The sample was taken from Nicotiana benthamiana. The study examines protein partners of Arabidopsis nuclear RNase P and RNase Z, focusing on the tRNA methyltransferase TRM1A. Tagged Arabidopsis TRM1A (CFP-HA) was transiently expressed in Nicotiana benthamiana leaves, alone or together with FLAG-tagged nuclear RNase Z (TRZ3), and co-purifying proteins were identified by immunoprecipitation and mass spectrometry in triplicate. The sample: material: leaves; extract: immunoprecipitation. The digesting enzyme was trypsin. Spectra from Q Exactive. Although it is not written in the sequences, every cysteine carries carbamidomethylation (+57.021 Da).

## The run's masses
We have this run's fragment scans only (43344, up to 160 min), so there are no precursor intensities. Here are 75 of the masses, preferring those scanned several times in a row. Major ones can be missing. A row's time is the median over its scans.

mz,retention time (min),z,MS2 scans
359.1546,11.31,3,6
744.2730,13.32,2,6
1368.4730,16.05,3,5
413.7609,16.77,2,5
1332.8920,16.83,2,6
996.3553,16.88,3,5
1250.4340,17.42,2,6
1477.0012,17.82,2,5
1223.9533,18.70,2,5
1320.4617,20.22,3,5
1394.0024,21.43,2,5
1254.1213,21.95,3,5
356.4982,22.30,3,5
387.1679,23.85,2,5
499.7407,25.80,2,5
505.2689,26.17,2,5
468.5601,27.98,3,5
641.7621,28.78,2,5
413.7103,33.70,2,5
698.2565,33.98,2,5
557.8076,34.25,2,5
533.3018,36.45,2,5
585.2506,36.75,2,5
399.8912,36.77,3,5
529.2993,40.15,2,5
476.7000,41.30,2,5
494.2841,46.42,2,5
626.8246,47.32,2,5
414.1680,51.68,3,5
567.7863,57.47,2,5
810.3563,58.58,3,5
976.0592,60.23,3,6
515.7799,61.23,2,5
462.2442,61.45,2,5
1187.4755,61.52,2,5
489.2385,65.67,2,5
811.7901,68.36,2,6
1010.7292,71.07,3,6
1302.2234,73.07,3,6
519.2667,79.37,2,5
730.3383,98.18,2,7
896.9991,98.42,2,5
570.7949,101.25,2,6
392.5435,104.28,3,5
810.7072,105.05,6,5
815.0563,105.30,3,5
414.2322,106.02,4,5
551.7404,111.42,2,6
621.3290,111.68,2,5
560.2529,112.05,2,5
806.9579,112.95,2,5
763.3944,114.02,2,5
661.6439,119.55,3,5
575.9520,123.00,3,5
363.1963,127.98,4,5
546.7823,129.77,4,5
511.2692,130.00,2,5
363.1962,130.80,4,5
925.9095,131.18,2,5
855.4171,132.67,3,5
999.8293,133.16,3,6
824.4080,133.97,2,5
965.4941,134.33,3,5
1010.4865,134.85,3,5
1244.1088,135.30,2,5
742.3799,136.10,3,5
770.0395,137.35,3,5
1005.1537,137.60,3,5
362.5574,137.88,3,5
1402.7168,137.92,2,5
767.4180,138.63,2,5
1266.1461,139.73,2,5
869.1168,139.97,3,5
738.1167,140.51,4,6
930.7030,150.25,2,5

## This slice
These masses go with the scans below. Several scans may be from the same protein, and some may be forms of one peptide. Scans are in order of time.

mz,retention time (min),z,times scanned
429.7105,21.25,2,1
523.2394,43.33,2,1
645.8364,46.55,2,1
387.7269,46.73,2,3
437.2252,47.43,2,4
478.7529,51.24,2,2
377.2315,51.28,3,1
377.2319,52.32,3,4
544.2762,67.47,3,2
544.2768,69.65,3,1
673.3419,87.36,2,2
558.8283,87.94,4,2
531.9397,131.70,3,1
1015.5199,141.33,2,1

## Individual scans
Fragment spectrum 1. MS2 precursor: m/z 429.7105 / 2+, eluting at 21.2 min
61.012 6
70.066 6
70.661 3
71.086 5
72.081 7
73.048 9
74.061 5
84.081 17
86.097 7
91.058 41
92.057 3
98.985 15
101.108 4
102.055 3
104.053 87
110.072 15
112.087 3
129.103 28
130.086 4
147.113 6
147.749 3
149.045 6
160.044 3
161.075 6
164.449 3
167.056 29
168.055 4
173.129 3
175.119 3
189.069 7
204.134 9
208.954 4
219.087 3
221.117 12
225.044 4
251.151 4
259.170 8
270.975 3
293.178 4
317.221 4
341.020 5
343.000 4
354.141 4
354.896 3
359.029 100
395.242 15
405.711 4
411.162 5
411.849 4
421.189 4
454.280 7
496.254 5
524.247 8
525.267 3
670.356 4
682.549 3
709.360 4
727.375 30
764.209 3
Fragment annotation: y1 (147.113); y2 (204.134); y3 (317.221); y4 (454.280); y6 (670.356); y7 (727.375); b2 (189.069); y1-H2O (129.103); y1-NH3 (130.086); y7-H2O (709.360); a2 (161.075); internal SEH (354.141); internal GSEH (411.162); immonium K-NH3 (84.081); immonium L/I (86.097); immonium K (101.108); immonium E (102.055); immonium M (104.053); immonium H (110.072)
Peptide call: MGSEHLGK, probability 99%
Source protein: Dynamin-related protein 5A (LOC104214162, A0A1U7V1G4, Nicotiana sylvestris)

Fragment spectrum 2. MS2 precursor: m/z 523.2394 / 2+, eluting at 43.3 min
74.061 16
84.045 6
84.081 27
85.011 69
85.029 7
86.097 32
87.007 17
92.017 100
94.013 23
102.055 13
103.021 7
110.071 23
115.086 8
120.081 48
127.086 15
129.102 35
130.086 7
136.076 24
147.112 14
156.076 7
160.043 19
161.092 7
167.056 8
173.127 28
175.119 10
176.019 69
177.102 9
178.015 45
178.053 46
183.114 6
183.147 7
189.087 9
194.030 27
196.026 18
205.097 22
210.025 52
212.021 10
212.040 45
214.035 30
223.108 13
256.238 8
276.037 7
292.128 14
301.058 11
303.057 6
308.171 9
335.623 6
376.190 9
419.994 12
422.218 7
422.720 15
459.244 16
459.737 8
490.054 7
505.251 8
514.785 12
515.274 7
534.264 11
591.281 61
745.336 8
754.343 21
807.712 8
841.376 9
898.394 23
Fragment annotation: y1 (175.119); y4 (376.190); y6 (534.264); y7 (591.281); y8 (754.343); y9 (841.376); y10 (898.394); b2 (205.097); b3 (292.128); a2 (177.102); immonium T (74.061); immonium F (120.081); immonium Y (136.076)
Peptide call: FGSYGGTGSGR, probability 99%
Source protein: DEAD-box ATP-dependent RNA helicase 53-like (LOC104221626, A0A1U7W9U7, Nicotiana sylvestris)

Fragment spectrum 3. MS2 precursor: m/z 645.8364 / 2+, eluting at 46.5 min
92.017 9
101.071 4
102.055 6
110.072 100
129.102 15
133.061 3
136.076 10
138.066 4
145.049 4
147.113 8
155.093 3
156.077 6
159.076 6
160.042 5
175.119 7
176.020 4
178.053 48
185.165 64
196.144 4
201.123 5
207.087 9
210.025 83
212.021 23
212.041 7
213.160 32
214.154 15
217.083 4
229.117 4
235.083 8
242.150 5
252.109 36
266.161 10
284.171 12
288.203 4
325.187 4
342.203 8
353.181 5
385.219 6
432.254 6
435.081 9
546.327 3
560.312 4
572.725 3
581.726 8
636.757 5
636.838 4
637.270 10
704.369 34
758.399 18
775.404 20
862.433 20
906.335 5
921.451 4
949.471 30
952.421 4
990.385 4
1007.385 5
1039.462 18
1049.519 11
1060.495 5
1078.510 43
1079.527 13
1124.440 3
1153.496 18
Fragment annotation: y1 (175.119); y2 (288.203); y4 (432.254); y5 (560.312); y7 (704.369); y8 (775.404); y9 (862.433); y10 (949.471); y11 (1078.510); b2 (213.160); b3 (342.203); y11-H2O (1060.495); a2 (185.165); p-H2O++ (636.838); immonium Q (101.071); immonium E (102.055)
Peptide call: LVESSAGSQGSLR, probability 99%
Source protein: Uncharacterized protein LOC104222524 (LOC104222524, A0A1U7WBM3, Nicotiana sylvestris)

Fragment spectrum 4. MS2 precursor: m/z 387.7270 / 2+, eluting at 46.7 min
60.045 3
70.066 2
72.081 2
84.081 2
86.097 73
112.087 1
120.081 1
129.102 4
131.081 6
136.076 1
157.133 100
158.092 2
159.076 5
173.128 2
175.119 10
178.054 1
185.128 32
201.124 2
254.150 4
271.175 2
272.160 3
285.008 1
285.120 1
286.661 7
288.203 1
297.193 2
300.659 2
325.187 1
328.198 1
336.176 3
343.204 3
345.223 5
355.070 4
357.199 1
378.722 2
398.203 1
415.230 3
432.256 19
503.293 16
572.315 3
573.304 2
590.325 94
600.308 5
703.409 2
Fragment annotation: y1 (175.119); y2 (288.203); y3 (345.223); y4 (432.256); y5 (503.293); y6 (590.325); y7 (703.409); b2 (185.128); b3 (272.160); y1-NH3 (158.092); y2-NH3 (271.175); y3-NH3 (328.198); y4-NH3 (415.230); y6-H2O (572.315); y6-NH3 (573.304); y6-H2O++ (286.661); b3-H2O (254.150); b4-H2O (325.187); a2 (157.133); p-H2O++ (378.722); internal SA-CO (131.081); internal SA (159.076); internal LS-CO (173.128); internal LS (201.124); immonium S (60.045); immonium L/I (86.097); immonium R-NH3 (112.087)
Peptide call: ALSASGLR, probability 99%

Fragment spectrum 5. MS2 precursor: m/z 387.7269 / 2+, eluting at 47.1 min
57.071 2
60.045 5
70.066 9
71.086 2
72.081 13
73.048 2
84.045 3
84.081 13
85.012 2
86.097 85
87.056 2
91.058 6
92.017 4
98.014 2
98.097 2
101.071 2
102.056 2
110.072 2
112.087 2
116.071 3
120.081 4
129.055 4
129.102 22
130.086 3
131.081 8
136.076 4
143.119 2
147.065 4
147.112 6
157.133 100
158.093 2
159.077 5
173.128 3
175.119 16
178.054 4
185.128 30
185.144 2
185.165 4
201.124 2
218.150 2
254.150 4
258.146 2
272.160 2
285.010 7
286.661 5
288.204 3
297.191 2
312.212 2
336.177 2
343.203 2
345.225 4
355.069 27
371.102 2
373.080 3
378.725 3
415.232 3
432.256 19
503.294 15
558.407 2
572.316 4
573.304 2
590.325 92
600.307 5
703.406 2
The same precursor as scan 4 and at about the same time. Recurring here: that scan's b3, y1, y2, y3, y4, y5, y6 and y7.
Fragment annotation: y1 (175.119); y2 (288.204); y3 (345.225); y4 (432.256); y5 (503.294); y6 (590.325); y7 (703.406); b2 (185.128); b3 (272.160); b4 (343.203); y1-NH3 (158.093); y4-NH3 (415.232); y6-H2O (572.316); y6-NH3 (573.304); y6-H2O++ (286.661); b3-H2O (254.150); a2 (157.133); p-H2O++ (378.725); internal SA-CO (131.081); internal SA (159.077); internal LS-CO (173.128); internal LS (201.124); internal SGL (258.146); immonium S (60.045); immonium L/I (86.097); immonium R-NH3 (112.087)
Peptide call: ALSASGLR, probability 99%

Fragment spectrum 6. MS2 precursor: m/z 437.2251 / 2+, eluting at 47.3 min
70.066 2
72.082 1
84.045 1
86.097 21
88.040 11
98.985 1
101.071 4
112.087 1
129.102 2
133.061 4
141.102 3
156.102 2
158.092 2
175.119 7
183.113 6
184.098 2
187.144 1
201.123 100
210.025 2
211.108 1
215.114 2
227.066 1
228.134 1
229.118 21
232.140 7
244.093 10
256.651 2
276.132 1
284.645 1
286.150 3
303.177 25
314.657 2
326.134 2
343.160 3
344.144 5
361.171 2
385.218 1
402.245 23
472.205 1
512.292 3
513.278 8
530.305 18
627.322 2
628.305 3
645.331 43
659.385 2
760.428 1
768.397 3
Fragment annotation: y1 (175.119); y2 (232.140); y3 (303.177); y4 (402.245); y5 (530.305); y6 (645.331); b2 (229.118); b3 (344.144); b4 (472.205); y1-NH3 (158.092); y2-NH3 (215.114); y3-NH3 (286.150); y4-NH3 (385.218); y5-NH3 (513.278); y6-H2O (627.322); y6-NH3 (628.305); y6-NH3++ (314.657); b2-H2O (211.108); b3-H2O (326.134); a1 (88.040); a2 (201.123); internal QV (228.134); internal DQ (244.093); internal DQV (343.160); immonium V (72.082); immonium Q-NH3 (84.045); immonium L/I (86.097); immonium Q (101.071); immonium R-NH3 (112.087)
Peptide call: DLDQVAGR, probability 99%
Source protein: 40S ribosomal protein S19-3 (LOC104212216, A0A1U7VBQ8, Nicotiana sylvestris)

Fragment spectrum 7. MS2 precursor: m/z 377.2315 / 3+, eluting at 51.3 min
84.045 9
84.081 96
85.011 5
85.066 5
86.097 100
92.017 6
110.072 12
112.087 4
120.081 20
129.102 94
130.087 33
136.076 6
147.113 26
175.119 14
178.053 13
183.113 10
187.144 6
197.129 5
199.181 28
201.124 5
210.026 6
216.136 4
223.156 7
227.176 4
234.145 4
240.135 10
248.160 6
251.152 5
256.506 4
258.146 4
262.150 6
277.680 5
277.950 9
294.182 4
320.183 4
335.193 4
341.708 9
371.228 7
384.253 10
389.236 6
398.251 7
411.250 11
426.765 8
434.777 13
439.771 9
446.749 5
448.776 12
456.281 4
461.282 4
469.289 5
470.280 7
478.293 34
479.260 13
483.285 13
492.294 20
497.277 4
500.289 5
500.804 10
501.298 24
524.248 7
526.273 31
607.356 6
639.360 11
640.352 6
Fragment annotation: y1 (147.113); y2 (234.145); y3 (335.193); b4 (398.251); b5++ (277.680); b6++ (341.708); b8++ (448.776); b9++ (492.294); y1-H2O (129.102); y1-NH3 (130.087); y2-H2O (216.136); y9-NH3++ (500.289); b8-H2O++ (439.771); b9-H2O++ (483.285); p-H2O+++ (371.228); immonium Q-NH3 (84.045); immonium K-NH3 (84.081); immonium L/I (86.097); immonium R-NH3 (112.087)
Peptide call: LRAGRQITSK, probability 99%

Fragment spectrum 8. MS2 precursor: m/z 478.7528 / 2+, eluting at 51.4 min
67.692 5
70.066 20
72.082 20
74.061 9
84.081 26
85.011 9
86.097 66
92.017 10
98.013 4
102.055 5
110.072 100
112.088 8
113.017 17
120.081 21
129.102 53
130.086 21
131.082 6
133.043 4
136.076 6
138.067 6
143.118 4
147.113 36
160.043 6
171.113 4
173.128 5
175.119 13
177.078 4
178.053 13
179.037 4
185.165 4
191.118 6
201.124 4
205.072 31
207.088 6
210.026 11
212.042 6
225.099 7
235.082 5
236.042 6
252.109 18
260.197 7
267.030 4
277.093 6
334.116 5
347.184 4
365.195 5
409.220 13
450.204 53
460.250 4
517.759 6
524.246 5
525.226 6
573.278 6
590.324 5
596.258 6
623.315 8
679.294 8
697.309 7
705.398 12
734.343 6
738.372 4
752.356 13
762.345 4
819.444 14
Fragment annotation: y1 (147.113); y2 (260.197); y6 (705.398); y7 (819.444); b2 (252.109); b3 (365.195); b4 (525.226); b5 (596.258); b6 (697.309); y1-H2O (129.102); y1-NH3 (130.086); b2-NH3 (235.082); b3-H2O (347.184); b6-H2O (679.294); immonium T (74.061); immonium K-NH3 (84.081); immonium L/I (86.097); immonium H (110.072); immonium C(cam) (133.043)
Peptide call: HNLCATLK, probability 99%

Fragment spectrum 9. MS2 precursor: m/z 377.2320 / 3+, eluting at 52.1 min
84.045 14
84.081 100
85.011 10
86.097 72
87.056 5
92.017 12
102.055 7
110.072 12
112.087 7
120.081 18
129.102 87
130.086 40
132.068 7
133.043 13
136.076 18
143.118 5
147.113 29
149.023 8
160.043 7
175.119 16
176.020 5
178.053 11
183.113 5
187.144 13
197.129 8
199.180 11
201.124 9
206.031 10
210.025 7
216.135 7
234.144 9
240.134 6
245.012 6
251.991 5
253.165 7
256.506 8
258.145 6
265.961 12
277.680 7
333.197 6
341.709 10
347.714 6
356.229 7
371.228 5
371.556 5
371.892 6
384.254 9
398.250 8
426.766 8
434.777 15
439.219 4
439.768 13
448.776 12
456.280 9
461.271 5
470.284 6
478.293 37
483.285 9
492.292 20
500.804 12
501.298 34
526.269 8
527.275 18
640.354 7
Same precursor as scan 7. The peaks in common include that scan's b4, b5++, b6++, b8++, b9++, y1 and y2.
Fragment annotation: y1 (147.113); y2 (234.144); b4 (398.250); b5++ (277.680); b6++ (341.709); b8++ (448.776); b9++ (492.292); y1-H2O (129.102); y1-NH3 (130.086); y2-H2O (216.135); b2-NH3 (253.165); b6-NH3++ (333.197); b8-H2O++ (439.768); b9-H2O++ (483.285); p-H2O+++ (371.228); p-NH3+++ (371.556); immonium Q-NH3 (84.045); immonium K-NH3 (84.081); immonium L/I (86.097); immonium R-NH3 (112.087); p-NH3+++ isotope (371.892)
Peptide call: LRAGRQITSK, probability 99%

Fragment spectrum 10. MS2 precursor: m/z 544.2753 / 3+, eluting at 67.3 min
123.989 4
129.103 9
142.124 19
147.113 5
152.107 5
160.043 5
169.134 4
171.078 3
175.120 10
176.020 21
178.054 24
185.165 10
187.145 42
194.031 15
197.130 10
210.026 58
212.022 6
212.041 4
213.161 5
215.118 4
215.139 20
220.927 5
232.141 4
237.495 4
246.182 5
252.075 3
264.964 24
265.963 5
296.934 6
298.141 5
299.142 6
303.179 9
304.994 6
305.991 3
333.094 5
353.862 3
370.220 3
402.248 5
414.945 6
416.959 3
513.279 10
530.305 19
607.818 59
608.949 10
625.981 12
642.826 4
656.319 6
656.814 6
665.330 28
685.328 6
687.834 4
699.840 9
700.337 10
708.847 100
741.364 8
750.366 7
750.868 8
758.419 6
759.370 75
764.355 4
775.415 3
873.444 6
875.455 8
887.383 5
Relative to scan 6, this peptide measures about 757.37 Da heavier. Shared peaks include scan 6's y1, y2, y3, y4 and y5.
Fragment annotation: y1 (175.120); y2 (232.141); y3 (303.179); y4 (402.248); y5 (530.305); y7 (758.419); y8 (873.444); y11++ (607.818); y12++ (665.330); y13++ (708.847); y14++ (759.370); b2 (215.139); y5-NH3 (513.279); y12-NH3++ (656.814); y13-H2O++ (699.840); y14-H2O++ (750.366); b2-H2O (197.130); b12-NH3++ (656.319); a2 (187.145); y13-H2O++ isotope (700.337); y14-H2O++ isotope (750.868)
Peptide call: ITSN(deam)GQRDLDQVAGR, probability 99%
Source protein: 40S ribosomal protein S19-3 (LOC104212216, A0A1U7VBQ8, Nicotiana sylvestris)

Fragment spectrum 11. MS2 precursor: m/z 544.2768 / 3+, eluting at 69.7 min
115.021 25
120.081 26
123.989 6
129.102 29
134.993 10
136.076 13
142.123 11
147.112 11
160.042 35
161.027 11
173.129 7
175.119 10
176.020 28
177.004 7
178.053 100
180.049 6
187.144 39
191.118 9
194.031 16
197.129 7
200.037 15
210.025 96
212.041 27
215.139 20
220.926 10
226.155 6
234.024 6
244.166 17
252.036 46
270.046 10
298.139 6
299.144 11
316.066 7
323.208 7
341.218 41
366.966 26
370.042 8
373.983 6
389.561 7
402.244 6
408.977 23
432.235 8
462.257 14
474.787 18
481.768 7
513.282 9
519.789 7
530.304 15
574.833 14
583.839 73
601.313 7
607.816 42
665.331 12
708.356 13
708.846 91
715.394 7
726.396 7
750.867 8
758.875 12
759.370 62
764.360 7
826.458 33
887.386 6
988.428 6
The same precursor as scan 10, but 2 min later. Shared peaks include scan 10's b2, y1, y4, y5, y11++, y12++, y13++ and y14++.
Fragment annotation: y1 (175.119); y4 (402.244); y5 (530.304); y11++ (607.816); y12++ (665.331); y13++ (708.846); y14++ (759.370); b2 (215.139); y5-NH3 (513.282); b2-H2O (197.129); a2 (187.144)
Peptide call: ITSN(deam)GQRDLDQVAGR, probability 99%
Source protein: 40S ribosomal protein S19-3 (LOC104212216, A0A1U7VBQ8, Nicotiana sylvestris)

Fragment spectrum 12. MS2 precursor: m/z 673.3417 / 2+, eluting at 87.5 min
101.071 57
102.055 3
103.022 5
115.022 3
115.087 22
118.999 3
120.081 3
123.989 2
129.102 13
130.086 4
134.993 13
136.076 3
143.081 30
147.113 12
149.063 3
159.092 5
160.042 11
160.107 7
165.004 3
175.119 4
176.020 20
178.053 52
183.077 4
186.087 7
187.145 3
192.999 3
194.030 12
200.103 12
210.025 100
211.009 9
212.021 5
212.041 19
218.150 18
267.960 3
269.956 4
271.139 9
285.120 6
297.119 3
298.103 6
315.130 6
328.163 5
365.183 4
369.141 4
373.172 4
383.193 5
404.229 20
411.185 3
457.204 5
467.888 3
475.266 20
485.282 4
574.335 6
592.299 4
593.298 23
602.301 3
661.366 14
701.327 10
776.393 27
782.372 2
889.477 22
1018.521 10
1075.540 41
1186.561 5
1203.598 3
Fragment annotation: y1 (147.113); y2 (218.150); y3 (404.229); y4 (475.266); y5 (574.335); y6 (661.366); y7 (776.393); y8 (889.477); y9 (1018.521); y10 (1075.540); y11 (1203.598); y11++ (602.301); b2 (143.081); b3 (271.139); b4 (328.163); b5 (457.204); y1-H2O (129.102); y1-NH3 (130.086); y11-H2O++ (593.298); a2 (115.087); internal QG (186.087); internal AQ (200.103); internal QGE-H2O (297.119); internal QGE (315.130); internal DSVA (373.172); immonium Q (101.071); immonium E (102.055); immonium W (159.092)
Peptide call: AAQGEIDSVAWAK, probability 99%
Source protein: Dynamin-related protein 5A (LOC104214162, A0A1U7V1G4, Nicotiana sylvestris)

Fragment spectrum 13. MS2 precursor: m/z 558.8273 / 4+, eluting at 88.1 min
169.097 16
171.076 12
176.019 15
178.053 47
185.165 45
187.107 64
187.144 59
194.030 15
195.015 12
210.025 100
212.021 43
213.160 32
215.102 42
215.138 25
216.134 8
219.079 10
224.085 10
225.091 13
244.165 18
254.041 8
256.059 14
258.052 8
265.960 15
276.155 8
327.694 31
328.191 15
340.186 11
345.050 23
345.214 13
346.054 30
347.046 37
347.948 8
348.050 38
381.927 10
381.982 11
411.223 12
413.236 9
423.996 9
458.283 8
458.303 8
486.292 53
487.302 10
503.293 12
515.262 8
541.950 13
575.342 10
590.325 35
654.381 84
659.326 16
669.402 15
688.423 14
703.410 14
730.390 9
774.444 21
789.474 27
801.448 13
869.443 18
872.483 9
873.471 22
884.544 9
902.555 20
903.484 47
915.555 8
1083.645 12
Fragment annotation: nothing assigned
Peptide call: no confident match

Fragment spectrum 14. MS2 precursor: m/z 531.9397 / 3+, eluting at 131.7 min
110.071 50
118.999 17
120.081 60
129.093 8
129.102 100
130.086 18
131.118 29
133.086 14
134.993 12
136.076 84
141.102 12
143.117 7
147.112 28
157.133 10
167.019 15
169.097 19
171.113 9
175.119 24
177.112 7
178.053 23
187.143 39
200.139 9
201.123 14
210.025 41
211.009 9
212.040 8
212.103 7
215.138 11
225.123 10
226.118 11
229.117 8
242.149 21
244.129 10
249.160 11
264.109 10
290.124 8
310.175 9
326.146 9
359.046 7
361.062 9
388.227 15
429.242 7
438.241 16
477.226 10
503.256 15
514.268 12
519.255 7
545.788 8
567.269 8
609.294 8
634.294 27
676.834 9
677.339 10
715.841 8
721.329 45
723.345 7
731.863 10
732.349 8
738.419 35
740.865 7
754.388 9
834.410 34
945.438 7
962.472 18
Fragment annotation: y1 (175.119); y3 (388.227); y4 (503.256); y5 (634.294); y6 (721.329); y7 (834.410); y8 (962.472); y9++ (545.788); y11++ (676.834); y12++ (740.865); b2 (242.149); y8-NH3 (945.438); y12-H2O++ (731.863); y12-NH3++ (732.349); b2-NH3 (225.123); internal QFDK (519.255); immonium F (120.081); y11++ isotope (677.339)
Peptide call: LQFDKQLSMDNVR, probability 99%
Source protein: Dynamin-related protein 5A (LOC104214162, A0A1U7V1G4, Nicotiana sylvestris)

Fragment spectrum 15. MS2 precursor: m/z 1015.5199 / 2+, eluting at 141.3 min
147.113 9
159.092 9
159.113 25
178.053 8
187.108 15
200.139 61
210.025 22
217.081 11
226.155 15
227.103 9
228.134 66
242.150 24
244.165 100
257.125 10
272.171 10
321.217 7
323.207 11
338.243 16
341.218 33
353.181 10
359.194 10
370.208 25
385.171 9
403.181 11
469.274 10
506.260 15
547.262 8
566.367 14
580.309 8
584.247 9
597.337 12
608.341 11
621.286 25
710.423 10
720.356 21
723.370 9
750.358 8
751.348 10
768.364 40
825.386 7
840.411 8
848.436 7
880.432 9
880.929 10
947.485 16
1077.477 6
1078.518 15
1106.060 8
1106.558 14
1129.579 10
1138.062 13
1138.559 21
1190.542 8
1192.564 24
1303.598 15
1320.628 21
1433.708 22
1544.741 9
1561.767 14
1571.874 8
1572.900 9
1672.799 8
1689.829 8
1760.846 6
Fragment annotation: y1 (147.113); y2 (244.165); y3 (359.194); y4 (506.260); y5 (621.286); y6 (720.356); y8 (947.485); y9 (1078.518); y10 (1192.564); y11 (1320.628); y12 (1433.708); y13 (1561.767); y14 (1689.829); b2 (228.134); b3 (341.218); b4 (469.274); b5 (597.337); b6 (710.423); y2-H2O (226.155); y11-NH3 (1303.598); y13-NH3 (1544.741); y14-NH3 (1672.799); b3-H2O (323.207); b5-NH3 (580.309); a2 (200.139); internal LQ (242.150); internal QQ (257.125); internal LQQ (370.208)
Peptide call: NILQQLQNMNIVDFDPK, probability 99%
Source protein: 40S ribosomal protein S19-3 (LOC104212216, A0A1U7VBQ8, Nicotiana sylvestris)

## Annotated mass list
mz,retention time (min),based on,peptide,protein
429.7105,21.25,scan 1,MGSEHLGK,Dynamin-related protein 5A (A0A1U7V1G4)
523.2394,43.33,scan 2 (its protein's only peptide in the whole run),FGSYGGTGSGR,DEAD-box ATP-dependent RNA helicase 53-like (A0A1U7W9U7) (rests on one peptide)
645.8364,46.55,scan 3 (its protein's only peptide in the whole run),LVESSAGSQGSLR,Uncharacterized protein LOC104222524 (A0A1U7WBM3) (rests on one peptide)
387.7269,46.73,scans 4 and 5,ALSASGLR,-
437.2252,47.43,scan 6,DLDQVAGR,40S ribosomal protein S19-3 (A0A1U7VBQ8)
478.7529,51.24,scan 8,HNLCATLK,-
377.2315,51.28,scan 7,LRAGRQITSK,-
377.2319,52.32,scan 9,LRAGRQITSK,-
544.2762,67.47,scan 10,ITSN(deam)GQRDLDQVAGR,40S ribosomal protein S19-3 (A0A1U7VBQ8)
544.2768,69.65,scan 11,ITSN(deam)GQRDLDQVAGR,40S ribosomal protein S19-3 (A0A1U7VBQ8)
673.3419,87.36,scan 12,AAQGEIDSVAWAK,Dynamin-related protein 5A (A0A1U7V1G4)
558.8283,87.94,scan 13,unassigned,-
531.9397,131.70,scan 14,LQFDKQLSMDNVR,Dynamin-related protein 5A (A0A1U7V1G4)
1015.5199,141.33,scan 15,NILQQLQNMNIVDFDPK,40S ribosomal protein S19-3 (A0A1U7VBQ8)

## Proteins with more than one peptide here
- Scans 1, 12 and 14: 3 peptides of Dynamin-related protein 5A (LOC104214162, A0A1U7V1G4, Nicotiana sylvestris). These scans cover residues 277-284, 374-386 and 597-609 of its 609 residues.
- Scans 6, 10, 11 and 15: 3 peptides of 40S ribosomal protein S19-3 (LOC104212216, A0A1U7VBQ8, Nicotiana sylvestris). These scans cover residues 103-119 and 124-138 of its 143 residues.